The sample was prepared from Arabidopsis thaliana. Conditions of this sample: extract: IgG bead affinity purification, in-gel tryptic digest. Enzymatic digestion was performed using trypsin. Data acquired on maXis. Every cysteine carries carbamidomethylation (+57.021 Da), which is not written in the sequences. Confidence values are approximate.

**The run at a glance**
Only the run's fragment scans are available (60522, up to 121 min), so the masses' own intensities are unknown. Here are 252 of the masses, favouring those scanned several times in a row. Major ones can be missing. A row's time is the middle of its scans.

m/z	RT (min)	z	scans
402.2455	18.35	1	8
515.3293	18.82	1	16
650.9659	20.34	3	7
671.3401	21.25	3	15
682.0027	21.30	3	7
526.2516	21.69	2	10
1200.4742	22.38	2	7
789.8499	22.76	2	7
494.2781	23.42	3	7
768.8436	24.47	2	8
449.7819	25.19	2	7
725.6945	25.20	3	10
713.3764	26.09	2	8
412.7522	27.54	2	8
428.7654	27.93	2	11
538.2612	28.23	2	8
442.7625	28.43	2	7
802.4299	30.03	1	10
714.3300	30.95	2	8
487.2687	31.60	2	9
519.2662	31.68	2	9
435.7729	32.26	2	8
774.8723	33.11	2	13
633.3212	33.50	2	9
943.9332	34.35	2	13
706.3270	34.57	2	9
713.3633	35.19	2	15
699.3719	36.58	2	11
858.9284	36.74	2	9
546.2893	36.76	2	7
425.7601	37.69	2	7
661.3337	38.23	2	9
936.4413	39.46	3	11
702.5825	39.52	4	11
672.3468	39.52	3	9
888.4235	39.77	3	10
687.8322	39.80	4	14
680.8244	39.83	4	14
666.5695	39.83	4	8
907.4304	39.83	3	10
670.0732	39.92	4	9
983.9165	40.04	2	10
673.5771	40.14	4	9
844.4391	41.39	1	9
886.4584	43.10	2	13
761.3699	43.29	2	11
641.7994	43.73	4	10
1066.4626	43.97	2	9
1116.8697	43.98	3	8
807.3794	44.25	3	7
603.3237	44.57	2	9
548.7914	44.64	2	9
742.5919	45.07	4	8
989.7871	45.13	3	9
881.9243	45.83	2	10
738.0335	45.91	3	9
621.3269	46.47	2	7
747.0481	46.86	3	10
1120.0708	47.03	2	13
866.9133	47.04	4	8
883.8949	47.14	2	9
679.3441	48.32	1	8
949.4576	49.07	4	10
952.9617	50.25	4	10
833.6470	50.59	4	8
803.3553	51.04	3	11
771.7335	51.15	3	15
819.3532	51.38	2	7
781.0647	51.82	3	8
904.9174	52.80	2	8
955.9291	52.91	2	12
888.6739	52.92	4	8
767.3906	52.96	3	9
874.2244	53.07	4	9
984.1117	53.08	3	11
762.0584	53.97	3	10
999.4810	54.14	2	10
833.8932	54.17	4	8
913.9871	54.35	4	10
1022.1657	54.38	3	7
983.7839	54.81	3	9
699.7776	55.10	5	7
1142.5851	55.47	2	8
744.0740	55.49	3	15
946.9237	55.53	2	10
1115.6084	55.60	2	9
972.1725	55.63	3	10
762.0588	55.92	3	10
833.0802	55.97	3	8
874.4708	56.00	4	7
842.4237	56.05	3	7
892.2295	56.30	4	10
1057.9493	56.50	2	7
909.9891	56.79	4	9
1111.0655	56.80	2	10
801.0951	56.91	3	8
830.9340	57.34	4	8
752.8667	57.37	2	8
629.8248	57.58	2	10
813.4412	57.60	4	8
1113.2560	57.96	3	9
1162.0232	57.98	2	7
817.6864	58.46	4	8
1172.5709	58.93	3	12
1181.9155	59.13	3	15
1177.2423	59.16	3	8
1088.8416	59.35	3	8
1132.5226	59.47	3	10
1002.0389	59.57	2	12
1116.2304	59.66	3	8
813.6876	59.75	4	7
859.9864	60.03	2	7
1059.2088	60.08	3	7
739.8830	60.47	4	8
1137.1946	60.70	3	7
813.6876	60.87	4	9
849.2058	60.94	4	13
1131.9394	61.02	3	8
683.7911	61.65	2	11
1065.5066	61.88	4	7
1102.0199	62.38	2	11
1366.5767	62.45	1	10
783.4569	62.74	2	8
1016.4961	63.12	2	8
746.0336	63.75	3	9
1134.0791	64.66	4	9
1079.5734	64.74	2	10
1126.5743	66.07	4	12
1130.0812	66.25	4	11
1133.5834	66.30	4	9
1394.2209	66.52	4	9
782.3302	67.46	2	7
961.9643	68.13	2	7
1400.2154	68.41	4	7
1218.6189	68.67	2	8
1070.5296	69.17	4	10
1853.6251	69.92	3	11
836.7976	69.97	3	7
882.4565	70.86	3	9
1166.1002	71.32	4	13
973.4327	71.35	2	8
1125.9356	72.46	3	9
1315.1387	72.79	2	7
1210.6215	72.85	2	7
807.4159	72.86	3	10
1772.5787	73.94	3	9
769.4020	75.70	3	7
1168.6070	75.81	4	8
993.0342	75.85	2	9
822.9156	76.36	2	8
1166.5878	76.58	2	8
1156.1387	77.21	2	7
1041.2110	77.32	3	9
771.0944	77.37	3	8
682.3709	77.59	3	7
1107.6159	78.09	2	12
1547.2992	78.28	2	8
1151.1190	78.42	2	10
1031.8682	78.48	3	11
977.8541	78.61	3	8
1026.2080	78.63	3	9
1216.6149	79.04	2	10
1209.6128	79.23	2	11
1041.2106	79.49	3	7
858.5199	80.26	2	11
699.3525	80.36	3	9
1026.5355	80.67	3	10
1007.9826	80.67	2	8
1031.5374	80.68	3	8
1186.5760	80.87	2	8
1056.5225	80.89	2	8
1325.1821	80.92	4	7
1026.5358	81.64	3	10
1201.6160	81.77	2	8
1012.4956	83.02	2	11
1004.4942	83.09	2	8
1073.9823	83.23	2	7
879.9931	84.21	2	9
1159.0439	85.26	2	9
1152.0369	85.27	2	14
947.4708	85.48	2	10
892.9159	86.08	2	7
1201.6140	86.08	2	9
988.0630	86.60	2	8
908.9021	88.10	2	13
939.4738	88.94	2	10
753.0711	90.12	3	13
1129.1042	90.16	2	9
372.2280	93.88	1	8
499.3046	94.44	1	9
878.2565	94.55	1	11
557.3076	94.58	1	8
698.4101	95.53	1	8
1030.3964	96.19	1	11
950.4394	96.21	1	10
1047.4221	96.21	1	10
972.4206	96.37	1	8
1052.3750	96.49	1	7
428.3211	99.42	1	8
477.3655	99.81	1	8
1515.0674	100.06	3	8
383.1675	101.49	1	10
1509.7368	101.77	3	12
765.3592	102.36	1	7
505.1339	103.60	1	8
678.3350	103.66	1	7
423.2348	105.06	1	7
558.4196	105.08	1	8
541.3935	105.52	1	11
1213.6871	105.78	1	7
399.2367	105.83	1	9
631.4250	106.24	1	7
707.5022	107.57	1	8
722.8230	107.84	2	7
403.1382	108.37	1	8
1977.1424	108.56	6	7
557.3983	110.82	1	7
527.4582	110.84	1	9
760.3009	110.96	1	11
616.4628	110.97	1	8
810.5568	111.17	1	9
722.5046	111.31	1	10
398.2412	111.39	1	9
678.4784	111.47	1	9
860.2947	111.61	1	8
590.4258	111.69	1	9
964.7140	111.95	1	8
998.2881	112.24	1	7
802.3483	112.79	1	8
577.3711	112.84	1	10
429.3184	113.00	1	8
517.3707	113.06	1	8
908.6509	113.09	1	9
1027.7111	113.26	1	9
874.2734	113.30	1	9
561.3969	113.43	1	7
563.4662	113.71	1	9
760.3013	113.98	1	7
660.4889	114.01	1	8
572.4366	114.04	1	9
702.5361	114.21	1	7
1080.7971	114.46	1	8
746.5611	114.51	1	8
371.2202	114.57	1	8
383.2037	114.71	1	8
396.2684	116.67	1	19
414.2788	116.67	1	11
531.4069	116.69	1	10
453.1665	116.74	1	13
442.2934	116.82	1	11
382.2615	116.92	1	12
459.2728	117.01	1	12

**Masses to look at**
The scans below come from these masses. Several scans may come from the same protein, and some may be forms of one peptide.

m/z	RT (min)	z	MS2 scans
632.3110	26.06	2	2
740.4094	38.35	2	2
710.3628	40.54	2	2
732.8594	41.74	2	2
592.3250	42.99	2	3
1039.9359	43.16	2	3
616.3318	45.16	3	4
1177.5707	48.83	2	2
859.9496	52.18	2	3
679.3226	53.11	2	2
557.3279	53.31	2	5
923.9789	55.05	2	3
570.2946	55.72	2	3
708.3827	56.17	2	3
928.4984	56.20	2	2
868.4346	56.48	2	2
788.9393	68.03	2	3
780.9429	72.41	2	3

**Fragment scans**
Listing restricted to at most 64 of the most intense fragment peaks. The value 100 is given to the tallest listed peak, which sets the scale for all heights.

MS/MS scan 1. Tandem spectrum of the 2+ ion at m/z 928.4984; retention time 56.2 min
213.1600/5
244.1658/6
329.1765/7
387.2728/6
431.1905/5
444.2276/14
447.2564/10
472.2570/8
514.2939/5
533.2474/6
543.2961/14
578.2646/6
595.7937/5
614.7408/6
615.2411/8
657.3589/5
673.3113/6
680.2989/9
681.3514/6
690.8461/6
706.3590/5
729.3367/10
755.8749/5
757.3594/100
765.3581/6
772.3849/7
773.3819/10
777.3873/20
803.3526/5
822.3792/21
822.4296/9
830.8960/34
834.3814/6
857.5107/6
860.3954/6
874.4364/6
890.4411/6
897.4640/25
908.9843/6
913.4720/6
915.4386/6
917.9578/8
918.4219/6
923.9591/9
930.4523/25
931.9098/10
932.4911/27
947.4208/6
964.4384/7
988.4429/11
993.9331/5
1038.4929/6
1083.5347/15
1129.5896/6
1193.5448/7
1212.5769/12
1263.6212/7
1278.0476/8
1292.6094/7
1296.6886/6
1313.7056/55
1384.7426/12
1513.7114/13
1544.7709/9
Assignments:
387.2728 y3
857.5107 y7
1313.7056 y12
657.3589 y12++
1384.7426 y13
1544.7709 y14
822.4296 y15++
213.1600 b2
472.2570 b4
543.2961 b5
1296.6886 y12-NH3
Proposed sequence: VLVCAPSNSALDEIVLR - 90%
Protein: Probable helicase MAGATAMA 3 (MAA3, B6SFA4)

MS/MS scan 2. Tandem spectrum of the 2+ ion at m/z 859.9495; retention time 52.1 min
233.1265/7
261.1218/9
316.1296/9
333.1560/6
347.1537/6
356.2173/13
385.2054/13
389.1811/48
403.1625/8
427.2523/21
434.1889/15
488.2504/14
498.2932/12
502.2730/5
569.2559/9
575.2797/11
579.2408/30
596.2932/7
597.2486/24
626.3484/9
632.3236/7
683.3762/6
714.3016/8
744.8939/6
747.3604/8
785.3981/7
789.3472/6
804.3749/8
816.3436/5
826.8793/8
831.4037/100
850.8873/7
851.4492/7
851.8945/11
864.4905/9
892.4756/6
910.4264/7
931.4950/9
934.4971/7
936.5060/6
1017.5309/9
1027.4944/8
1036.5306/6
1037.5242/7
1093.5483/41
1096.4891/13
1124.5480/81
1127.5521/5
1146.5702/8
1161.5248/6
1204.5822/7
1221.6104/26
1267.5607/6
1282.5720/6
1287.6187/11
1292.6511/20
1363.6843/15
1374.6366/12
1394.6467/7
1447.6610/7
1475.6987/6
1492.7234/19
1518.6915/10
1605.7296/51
Assignments:
632.3236 y5
892.4756 y7
1036.5306 y9
1093.5483 y10
1221.6104 y11
1292.6511 y12
1363.6843 y13
1492.7234 y14
356.2173 b3
427.2523 b4
498.2932 b5
626.3484 b6
683.3762 b7
1204.5822 y11-NH3
1475.6987 y14-NH3
385.2054 internal IEAA
Proposed sequence: LIEAAQGGSFLEELNK - 99%
Protein: Cullin-3A (CUL3A, Q9ZVH4)

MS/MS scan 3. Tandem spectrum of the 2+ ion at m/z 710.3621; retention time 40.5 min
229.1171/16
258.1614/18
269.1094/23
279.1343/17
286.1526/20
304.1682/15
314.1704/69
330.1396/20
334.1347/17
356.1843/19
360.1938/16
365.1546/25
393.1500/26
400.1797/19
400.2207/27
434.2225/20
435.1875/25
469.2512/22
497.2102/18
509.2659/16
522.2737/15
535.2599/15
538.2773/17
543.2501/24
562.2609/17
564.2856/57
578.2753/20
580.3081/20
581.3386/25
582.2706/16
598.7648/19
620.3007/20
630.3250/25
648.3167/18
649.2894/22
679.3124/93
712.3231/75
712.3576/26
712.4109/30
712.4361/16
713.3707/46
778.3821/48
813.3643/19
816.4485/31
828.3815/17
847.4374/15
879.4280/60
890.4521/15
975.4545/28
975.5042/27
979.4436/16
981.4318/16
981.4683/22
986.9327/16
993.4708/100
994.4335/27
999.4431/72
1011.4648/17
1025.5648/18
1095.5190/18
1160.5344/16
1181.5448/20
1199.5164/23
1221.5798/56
Assignments:
360.1938 y3
564.2856 y5
679.3124 y6
778.3821 y7
879.4280 y8
993.4708 y9
1221.5798 y11
314.1704 b3
975.4545 y9-H2O
Proposed sequence: VVDINTVDGFQGR - 99%
Protein: Probable helicase MAGATAMA 3 (MAA3, B6SFA4)

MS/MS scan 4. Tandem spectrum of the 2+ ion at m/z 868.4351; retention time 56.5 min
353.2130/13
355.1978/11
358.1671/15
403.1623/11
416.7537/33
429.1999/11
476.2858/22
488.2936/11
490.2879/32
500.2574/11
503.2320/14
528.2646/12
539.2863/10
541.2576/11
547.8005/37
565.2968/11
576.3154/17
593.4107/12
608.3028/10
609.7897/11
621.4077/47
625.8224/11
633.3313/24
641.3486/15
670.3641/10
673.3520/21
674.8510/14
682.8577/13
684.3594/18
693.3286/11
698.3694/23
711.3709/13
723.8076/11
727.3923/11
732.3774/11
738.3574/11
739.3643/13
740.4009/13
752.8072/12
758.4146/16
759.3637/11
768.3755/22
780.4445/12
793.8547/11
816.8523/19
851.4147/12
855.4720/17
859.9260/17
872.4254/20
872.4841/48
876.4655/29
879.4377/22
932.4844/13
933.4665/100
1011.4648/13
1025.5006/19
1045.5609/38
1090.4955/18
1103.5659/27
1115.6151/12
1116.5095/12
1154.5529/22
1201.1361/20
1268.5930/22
Assignments:
1025.5006 y8
1154.5529 y9
1268.5930 y10
768.3755 y13++
355.1978 b4
711.3709 b7
759.3637 y13-H2O++
565.2968 b6-NH3
859.9260 p-NH3++
Proposed sequence: ISGPLNEFFNENLNK - 90%
Protein: Probable helicase MAGATAMA 3 (MAA3, B6SFA4)

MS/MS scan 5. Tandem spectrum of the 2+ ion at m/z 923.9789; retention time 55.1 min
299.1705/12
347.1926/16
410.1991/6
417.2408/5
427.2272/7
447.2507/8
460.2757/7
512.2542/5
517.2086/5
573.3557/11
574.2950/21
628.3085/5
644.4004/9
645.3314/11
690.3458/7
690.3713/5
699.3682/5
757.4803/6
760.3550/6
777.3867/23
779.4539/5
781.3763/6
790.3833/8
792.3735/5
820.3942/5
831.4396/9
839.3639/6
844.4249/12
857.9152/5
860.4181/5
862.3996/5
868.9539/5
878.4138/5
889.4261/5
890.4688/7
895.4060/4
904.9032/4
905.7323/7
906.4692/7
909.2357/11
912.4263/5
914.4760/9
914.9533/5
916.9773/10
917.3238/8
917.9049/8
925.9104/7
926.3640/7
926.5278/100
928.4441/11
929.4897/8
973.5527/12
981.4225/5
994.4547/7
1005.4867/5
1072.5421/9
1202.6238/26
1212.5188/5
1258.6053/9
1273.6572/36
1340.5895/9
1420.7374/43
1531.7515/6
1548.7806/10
Assignments:
347.1926 y3
460.2757 y4
573.3557 y5
644.4004 y6
757.4803 y7
973.5527 y9
1202.6238 y11
1273.6572 y12
1420.7374 y13
1548.7806 y14
831.4396 y15++
299.1705 b3
427.2272 b4
574.2950 b5
645.3314 b6
760.3550 b7
1531.7515 y14-NH3
410.1991 b4-NH3
628.3085 b6-NH3
Proposed sequence: GQLQFADNSELALIEAK - 99%
Protein: ARM repeat superfamily protein (At5g06120, F4K2C1)

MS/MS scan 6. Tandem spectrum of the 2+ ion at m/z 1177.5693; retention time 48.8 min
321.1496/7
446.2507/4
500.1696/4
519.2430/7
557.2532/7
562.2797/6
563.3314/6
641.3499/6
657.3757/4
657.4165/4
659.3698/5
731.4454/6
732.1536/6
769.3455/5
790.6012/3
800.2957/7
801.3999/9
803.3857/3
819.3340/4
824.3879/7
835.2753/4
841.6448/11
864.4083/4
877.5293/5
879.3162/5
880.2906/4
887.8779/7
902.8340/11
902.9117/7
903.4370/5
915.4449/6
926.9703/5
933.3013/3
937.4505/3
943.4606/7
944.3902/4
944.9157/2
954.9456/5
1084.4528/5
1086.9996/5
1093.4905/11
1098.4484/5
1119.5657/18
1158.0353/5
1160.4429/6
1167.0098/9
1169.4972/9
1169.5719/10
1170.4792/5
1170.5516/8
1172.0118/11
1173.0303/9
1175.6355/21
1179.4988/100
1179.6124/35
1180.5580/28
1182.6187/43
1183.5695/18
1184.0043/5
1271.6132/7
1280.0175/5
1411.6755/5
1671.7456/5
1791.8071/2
Assignments:
943.4606 y7
1271.6132 y11
1791.8071 y15
563.3314 b5
1411.6755 b13
321.1496 y2-NH3
1183.5695 y10-NH3
887.8779 y15-NH3++
Proposed sequence: AIHQIYNQDASGLSFEELYR - 60%; something unlisted - 40%
Protein: Cullin-3A (CUL3A, Q9ZVH4), if the peptide is right

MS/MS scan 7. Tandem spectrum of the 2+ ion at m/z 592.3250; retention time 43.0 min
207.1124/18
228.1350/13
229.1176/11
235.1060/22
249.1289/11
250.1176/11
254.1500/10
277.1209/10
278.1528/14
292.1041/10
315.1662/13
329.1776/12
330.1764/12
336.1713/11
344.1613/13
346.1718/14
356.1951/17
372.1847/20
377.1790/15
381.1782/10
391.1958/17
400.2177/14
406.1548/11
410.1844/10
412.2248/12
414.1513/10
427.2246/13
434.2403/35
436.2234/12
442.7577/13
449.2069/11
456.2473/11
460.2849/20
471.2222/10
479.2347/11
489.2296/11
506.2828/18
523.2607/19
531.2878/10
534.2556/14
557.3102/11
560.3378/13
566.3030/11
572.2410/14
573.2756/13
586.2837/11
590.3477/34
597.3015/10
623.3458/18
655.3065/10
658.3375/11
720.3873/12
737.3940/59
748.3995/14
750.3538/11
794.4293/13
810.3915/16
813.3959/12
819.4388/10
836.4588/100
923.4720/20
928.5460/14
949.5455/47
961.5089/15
Assignments:
460.2849 y4
623.3458 y5
737.3940 y6
836.4588 y7
949.5455 y8
235.1060 b2
330.1764 b3-H2O
819.4388 b7-H2O
207.1124 a2
377.1790 internal VNY
391.1958 internal NYL
Proposed sequence: AYIVNYLATR - 99%
Protein: ARM repeat superfamily protein (At5g06120, F4K2C1)

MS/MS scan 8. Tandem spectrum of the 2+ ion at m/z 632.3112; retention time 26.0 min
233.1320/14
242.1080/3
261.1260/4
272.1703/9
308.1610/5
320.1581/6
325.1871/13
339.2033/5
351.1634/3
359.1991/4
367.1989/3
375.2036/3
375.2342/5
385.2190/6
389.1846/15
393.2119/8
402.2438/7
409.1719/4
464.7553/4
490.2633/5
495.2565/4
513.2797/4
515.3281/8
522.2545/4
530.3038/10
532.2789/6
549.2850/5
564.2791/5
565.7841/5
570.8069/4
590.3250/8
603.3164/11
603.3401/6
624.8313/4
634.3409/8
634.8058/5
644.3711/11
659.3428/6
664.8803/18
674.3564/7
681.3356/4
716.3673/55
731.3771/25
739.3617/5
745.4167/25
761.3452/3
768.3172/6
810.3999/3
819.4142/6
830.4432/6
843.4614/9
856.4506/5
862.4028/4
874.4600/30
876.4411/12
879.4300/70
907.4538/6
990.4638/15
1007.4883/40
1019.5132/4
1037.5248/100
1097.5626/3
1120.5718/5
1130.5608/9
Assignments:
375.2342 y3
490.2633 y4
603.3401 y5
819.4142 y7
876.4411 y8
Proposed sequence: QGTTGTDIDSIR - 90%
Protein: Probable helicase MAGATAMA 3 (MAA3, B6SFA4)

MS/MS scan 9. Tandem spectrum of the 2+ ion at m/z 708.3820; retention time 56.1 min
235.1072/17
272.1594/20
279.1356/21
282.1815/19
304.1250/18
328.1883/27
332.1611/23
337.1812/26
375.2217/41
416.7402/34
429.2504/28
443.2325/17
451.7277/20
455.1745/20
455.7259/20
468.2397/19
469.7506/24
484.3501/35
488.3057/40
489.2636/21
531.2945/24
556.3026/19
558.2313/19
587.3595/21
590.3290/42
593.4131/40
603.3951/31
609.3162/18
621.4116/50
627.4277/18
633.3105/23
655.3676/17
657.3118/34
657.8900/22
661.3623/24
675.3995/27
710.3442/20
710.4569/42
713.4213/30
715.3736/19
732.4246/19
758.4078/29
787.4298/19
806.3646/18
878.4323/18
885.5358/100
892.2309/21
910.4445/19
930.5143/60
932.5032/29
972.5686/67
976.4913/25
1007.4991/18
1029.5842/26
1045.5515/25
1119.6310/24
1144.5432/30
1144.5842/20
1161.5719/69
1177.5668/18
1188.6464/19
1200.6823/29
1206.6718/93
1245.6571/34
Assignments:
375.2217 y3
488.3057 y4
930.5143 y8
1029.5842 y9
1245.6571 y11
272.1594 b3
468.2397 b5-H2O
910.4445 b9-H2O
Proposed sequence: GITDVDVEVILDK - 90%
Protein: Cullin-3A (CUL3A, Q9ZVH4)

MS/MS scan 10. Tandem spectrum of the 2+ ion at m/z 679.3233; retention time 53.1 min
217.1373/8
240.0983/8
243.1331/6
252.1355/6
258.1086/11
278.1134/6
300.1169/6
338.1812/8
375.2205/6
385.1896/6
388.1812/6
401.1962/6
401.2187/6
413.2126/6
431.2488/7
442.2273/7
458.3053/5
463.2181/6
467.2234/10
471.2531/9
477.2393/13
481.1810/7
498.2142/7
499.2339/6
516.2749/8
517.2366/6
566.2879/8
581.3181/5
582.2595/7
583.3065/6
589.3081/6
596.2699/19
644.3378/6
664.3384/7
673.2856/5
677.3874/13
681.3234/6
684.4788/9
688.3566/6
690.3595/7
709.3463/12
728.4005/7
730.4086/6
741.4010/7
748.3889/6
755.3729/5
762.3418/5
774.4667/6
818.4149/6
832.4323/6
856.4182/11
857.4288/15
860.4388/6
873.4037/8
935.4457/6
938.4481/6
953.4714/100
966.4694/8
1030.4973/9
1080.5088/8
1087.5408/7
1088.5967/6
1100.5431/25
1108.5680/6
Assignments:
338.1812 y2
467.2234 y3
596.2699 y4
709.3463 y5
856.4182 y6
953.4714 y7
477.2393 y7++
1100.5431 y8
258.1086 b2
240.0983 b2-H2O
873.4037 b7-H2O
Proposed sequence: EQFPFLEEYR - 99%
Protein: ARM repeat superfamily protein (At5g06120, F4K2C1)

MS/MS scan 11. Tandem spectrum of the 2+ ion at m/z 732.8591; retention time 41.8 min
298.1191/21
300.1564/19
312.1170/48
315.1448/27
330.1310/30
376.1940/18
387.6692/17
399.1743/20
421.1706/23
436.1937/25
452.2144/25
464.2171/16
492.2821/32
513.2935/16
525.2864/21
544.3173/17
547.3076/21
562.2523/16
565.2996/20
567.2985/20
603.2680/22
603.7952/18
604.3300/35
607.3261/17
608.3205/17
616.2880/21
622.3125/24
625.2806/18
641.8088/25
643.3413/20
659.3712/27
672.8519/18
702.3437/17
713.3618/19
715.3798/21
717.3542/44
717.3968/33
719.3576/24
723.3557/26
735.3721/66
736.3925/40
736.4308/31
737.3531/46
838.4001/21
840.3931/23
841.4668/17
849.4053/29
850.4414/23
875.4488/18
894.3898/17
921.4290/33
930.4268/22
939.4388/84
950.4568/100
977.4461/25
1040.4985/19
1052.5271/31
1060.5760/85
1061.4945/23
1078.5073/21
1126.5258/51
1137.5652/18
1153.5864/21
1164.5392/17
Assignments:
547.3076 y5
604.3300 y6
735.3721 y7
849.4053 y8
950.4568 y9
1078.5073 y10
717.3542 y7-H2O
1061.4945 y10-NH3
Proposed sequence: LSWQTNMGTADIK - 99%
Protein: Cullin-3A (CUL3A, Q9ZVH4) (or a close relative)

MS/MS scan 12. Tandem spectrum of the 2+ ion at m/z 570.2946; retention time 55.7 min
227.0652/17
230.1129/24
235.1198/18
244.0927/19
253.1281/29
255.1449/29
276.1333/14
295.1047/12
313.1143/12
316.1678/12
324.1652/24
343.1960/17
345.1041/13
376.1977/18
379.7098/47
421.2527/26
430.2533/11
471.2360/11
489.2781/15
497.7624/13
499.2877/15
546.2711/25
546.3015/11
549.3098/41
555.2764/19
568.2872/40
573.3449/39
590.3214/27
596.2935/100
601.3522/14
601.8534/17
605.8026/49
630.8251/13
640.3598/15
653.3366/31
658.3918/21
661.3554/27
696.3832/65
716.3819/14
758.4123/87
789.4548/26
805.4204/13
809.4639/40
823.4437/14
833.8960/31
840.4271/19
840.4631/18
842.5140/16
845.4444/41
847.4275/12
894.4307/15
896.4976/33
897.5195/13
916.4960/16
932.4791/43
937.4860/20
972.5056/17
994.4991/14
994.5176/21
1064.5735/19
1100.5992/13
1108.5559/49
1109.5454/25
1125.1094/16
Assignments:
421.2527 y3
549.3098 y4
696.3832 y5
809.4639 y6
896.4976 y7
244.0927 b2
227.0652 b2-NH3
313.1143 b3-H2O
Proposed sequence: DQSLFQVFR - 99%
Protein: ARM repeat superfamily protein (At5g06120, F4K2C1)

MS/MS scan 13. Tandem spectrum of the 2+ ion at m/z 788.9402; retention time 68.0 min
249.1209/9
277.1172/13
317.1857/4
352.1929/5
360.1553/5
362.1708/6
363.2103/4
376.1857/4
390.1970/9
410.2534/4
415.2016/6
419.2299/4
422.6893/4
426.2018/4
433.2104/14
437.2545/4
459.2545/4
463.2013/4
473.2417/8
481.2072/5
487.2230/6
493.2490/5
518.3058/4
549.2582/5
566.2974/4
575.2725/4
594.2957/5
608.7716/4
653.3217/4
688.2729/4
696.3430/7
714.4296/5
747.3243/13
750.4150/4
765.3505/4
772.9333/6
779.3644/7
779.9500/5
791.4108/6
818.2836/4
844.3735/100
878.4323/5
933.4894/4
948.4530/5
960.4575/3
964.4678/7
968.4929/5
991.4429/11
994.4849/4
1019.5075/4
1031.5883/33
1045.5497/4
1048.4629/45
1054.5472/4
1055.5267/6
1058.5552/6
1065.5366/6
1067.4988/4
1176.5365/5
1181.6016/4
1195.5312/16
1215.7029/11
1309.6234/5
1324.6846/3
Assignments:
750.4150 y6
1031.5883 y9
1215.7029 y11
362.1708 b3
433.2104 b4
459.2545 y8-NH3++
415.2016 b4-H2O
Proposed sequence: M(ox)TLAIPLADILAYR - 90%
Protein: ARM repeat superfamily protein (At5g06120, F4K2C1)

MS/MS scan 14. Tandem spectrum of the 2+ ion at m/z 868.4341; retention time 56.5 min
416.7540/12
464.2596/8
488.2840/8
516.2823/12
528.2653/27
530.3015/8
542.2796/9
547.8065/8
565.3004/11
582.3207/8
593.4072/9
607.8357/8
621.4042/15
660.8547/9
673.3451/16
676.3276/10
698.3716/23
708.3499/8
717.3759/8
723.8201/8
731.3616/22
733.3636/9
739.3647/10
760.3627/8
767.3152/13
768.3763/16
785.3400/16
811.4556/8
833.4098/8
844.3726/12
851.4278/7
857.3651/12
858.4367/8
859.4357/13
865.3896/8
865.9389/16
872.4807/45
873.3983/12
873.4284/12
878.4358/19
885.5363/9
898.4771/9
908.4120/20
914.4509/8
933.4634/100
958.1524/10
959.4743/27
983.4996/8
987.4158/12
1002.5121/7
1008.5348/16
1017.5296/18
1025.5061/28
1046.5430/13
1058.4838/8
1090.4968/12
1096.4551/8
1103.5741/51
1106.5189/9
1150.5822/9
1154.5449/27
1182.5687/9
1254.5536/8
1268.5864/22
Same precursor as scan 4 and at about the same time. Recurring here: scan 4's y8, y9, y10 and y13++.
Assignments:
488.2840 y4
731.3616 y6
878.4358 y7
1025.5061 y8
1154.5449 y9
1268.5864 y10
768.3763 y13++
582.3207 b6
858.4367 b8
565.3004 b6-NH3
859.4357 p-H2O++
Proposed sequence: ISGPLNEFFNENLNK - 99%
Protein: Probable helicase MAGATAMA 3 (MAA3, B6SFA4)

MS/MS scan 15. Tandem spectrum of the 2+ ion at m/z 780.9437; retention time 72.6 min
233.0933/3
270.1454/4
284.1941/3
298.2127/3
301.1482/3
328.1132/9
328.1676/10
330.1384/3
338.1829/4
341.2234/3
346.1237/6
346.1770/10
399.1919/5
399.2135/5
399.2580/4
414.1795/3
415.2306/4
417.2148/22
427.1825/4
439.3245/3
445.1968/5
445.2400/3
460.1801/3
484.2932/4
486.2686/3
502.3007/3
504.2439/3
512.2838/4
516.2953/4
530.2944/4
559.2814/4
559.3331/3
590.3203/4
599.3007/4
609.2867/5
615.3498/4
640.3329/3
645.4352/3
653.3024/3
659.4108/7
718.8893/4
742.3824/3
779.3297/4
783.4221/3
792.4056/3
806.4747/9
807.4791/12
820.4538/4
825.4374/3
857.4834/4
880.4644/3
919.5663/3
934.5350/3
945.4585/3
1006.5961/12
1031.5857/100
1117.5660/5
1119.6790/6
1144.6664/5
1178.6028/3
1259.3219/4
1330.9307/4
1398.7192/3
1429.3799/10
Against scan 13, this peptide measures about 15.99 Da lighter. The peaks in common include scan 13's y9. Moved by the same mass: scan 13's b3 to 346.1770, b4 to 417.2148.
Assignments:
338.1829 y2
934.5350 y8
1031.5857 y9
516.2953 y9++
1144.6664 y10
233.0933 b2
346.1770 b3
417.2148 b4
530.2944 b5
328.1676 b3-H2O
512.2838 b5-H2O
502.3007 a5
298.2127 internal LAI
399.2580 internal TLAI
Proposed sequence: MTLAIPLADILAYR - 90%
Protein: ARM repeat superfamily protein (At5g06120, F4K2C1)

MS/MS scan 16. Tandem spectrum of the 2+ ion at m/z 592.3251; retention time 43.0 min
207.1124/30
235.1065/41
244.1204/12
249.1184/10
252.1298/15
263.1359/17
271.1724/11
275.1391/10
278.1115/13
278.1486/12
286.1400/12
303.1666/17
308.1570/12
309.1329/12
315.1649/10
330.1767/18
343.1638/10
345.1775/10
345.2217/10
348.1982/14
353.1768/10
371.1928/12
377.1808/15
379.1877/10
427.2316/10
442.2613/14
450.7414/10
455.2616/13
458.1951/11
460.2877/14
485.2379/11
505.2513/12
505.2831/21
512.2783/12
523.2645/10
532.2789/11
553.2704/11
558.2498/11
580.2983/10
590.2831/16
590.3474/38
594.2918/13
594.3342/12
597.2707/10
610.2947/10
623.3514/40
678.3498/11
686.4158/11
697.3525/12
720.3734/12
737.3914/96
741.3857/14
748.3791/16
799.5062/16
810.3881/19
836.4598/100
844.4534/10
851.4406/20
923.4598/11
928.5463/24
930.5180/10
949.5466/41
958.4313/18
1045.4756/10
Same precursor as scan 7 and at about the same time. Shared peaks include that scan's b2, y4, y5, y6, y7 and y8.
Assignments:
460.2877 y4
623.3514 y5
737.3914 y6
836.4598 y7
949.5466 y8
235.1065 b2
348.1982 b3
720.3734 y6-NH3
330.1767 b3-H2O
207.1124 a2
377.1808 internal VNY
Proposed sequence: AYIVNYLATR - 99%
Protein: ARM repeat superfamily protein (At5g06120, F4K2C1)

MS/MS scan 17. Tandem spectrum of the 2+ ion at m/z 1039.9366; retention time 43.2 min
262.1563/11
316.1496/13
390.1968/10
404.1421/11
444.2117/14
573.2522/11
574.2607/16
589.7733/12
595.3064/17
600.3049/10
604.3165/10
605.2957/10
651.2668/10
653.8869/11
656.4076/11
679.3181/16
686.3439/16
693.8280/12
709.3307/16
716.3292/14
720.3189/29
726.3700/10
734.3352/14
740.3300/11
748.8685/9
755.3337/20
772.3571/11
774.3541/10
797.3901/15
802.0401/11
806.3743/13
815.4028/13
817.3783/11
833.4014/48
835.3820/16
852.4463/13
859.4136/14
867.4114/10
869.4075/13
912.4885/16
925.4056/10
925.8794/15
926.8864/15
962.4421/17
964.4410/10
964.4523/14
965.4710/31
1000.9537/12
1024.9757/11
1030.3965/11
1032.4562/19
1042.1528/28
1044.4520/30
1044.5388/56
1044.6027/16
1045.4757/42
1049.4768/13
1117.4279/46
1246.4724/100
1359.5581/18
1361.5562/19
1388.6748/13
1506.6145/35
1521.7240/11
Assignments:
595.3064 y5
755.3337 y6
1030.3965 y8
1117.4279 y9
1246.4724 y10
1359.5581 y11
1506.6145 y12
925.8794 y15++
316.1496 b3
444.2117 b4
573.2522 b5
720.3189 b6
833.4014 b7
962.4421 b8
1049.4768 b9
815.4028 b7-H2O
1032.4562 b9-NH3
Proposed sequence: VESQEFIESCDCGDYLK - 99%
Protein: Cullin-3A (CUL3A, Q9ZVH4)

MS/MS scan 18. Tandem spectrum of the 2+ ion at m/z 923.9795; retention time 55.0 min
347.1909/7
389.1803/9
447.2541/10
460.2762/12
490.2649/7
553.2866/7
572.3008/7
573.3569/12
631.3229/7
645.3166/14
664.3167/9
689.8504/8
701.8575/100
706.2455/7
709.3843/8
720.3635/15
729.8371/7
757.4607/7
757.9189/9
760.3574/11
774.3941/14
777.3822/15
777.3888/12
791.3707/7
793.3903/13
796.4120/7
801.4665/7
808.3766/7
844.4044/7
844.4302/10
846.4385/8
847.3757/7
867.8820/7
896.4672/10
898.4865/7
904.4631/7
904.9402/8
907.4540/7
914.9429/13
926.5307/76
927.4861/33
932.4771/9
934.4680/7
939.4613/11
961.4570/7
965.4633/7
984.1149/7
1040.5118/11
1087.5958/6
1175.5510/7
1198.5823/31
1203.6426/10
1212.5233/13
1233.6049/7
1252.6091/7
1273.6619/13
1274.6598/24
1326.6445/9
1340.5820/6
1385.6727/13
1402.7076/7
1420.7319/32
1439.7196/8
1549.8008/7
Same precursor as scan 5 and at about the same time. Recurring here: that scan's b7, y3, y4, y5, y12 and y13.
Assignments:
347.1909 y3
460.2762 y4
573.3569 y5
1087.5958 y10
1273.6619 y12
1420.7319 y13
760.3574 b7
1402.7076 y13-H2O
701.8575 y13-H2O++
Proposed sequence: GQLQFADNSELALIEAK - 90%
Protein: ARM repeat superfamily protein (At5g06120, F4K2C1)

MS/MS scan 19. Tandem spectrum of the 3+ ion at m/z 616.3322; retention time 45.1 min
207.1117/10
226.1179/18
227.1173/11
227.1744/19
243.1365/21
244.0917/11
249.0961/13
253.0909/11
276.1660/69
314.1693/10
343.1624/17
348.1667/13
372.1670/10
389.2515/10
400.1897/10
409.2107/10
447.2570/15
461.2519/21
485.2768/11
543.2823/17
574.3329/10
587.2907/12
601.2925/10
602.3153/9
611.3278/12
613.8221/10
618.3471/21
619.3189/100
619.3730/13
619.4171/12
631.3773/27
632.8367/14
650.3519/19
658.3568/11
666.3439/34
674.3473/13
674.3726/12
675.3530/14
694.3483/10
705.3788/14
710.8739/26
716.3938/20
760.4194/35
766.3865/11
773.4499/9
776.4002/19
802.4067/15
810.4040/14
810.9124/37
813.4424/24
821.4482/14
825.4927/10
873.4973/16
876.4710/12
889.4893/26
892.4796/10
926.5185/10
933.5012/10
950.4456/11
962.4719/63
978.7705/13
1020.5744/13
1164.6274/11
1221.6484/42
Relative to scan 2, this peptide measures about 128.09 Da heavier. Moved by the same mass: that scan's y5 to 760.4194 (y6 here), y7 to 1020.5744 (y8 here), y9 to 1164.6274 (y10 here), y10 to 1221.6484 (y11 here).
Assignments:
389.2515 y3
631.3773 y5
760.4194 y6
873.4973 y7
1020.5744 y8
1164.6274 y10
1221.6484 y11
611.3278 y11++
675.3530 y12++
710.8739 y13++
810.9124 y15++
227.1744 b2
602.3153 y11-H2O++
802.4067 y15-NH3++
666.3439 b7-NH3
810.4040 b9-NH3
314.1693 internal IEA
Proposed sequence: LIEAAQGGSFLEELNKK - 99%
Protein: Cullin-3A (CUL3A, Q9ZVH4)

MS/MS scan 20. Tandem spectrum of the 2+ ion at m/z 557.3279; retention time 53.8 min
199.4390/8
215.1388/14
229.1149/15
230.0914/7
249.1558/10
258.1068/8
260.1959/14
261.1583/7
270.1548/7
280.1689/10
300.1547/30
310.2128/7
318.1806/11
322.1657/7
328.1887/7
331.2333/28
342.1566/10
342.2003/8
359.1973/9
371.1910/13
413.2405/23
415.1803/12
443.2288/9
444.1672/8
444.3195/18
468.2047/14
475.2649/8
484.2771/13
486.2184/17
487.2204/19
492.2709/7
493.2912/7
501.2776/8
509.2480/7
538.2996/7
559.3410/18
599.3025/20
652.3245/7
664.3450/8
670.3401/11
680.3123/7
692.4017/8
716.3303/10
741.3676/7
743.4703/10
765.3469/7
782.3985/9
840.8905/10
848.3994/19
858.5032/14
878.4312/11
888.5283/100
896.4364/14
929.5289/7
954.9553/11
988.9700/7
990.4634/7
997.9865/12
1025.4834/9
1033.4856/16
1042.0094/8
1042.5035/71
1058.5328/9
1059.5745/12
Assignments:
260.1959 y2
331.2333 y3
444.3195 y4
559.3410 y5
743.4703 y7
858.5032 y8
929.5289 y9
371.1910 b4
670.3401 b7
652.3245 b7-H2O
Proposed sequence: ALADALDIALK - 99%
Protein: ARM repeat superfamily protein (At5g06120, F4K2C1)

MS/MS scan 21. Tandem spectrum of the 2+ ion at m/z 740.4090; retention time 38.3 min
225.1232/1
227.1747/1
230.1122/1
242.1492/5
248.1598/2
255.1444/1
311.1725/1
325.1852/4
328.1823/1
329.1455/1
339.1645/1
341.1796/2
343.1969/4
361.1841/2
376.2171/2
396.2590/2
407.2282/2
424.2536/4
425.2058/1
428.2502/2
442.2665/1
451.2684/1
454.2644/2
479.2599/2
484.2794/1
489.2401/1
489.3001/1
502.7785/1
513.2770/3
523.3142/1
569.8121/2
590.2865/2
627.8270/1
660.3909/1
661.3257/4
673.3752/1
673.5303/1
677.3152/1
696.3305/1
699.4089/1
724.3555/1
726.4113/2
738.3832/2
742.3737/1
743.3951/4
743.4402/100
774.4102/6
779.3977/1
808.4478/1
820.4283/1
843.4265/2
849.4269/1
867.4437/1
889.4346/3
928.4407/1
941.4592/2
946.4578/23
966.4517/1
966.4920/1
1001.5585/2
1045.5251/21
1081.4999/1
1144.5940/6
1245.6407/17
Assignments:
248.1598 y2
660.3909 y6
1001.5585 y9
569.8121 y10++
227.1747 b2
479.2599 b4
820.4283 b7
502.7785 b9++
451.2684 a4
Proposed sequence: ILDHNNIIAEVTK - 90%
Protein: Cullin-3A (CUL3A, Q9ZVH4)

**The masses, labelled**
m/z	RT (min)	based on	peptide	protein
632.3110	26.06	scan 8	QGTTGTDIDSIR	MAA3
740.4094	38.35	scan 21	ILDHNNIIAEVTK	CUL3A
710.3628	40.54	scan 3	VVDINTVDGFQGR	MAA3
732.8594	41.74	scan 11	LSWQTNMGTADIK	CUL3A (or a close relative)
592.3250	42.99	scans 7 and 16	AYIVNYLATR	ARM repeat superfamily protein (F4K2C1)
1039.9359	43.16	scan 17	VESQEFIESCDCGDYLK	CUL3A
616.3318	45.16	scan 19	LIEAAQGGSFLEELNKK	CUL3A
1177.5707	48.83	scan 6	AIHQIYNQDASGLSFEELYR (uncertain)	CUL3A, if the peptide is right
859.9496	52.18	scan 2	LIEAAQGGSFLEELNK	CUL3A
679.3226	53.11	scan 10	EQFPFLEEYR	ARM repeat superfamily protein (F4K2C1)
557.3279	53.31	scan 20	ALADALDIALK	ARM repeat superfamily protein (F4K2C1)
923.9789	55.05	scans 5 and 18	GQLQFADNSELALIEAK	ARM repeat superfamily protein (F4K2C1)
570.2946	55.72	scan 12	DQSLFQVFR	ARM repeat superfamily protein (F4K2C1)
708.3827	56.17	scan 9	GITDVDVEVILDK	CUL3A
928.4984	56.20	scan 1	VLVCAPSNSALDEIVLR	MAA3
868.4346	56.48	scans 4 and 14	ISGPLNEFFNENLNK	MAA3
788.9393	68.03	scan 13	M(ox)TLAIPLADILAYR	ARM repeat superfamily protein (F4K2C1)
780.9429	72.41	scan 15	MTLAIPLADILAYR	ARM repeat superfamily protein (F4K2C1)

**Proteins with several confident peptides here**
- Scans 1, 3, 4, 8 and 14: 4 peptides of Probable helicase MAGATAMA 3 (MAA3, B6SFA4). These scans cover residues 246-260, 377-393, 444-455 and 675-687 of its 818 residues.
- Scans 2, 9, 11, 17, 19 and 21: 6 peptides of Cullin-3A (CUL3A, Q9ZVH4). These scans cover residues 86-102, 210-226, 393-405, 535-547 and 680-692 of its 732 residues. 1 of the peptides could also come from a close relative. Scan 6 may belong here too.
- Scans 5, 7, 10, 12, 13, 15, 16, 18 and 20: 6 peptides of ARM repeat superfamily protein (At5g06120, F4K2C1). These scans cover residues 90-99, 183-191, 471-487, 647-656 and 851-875 of its 1066 residues.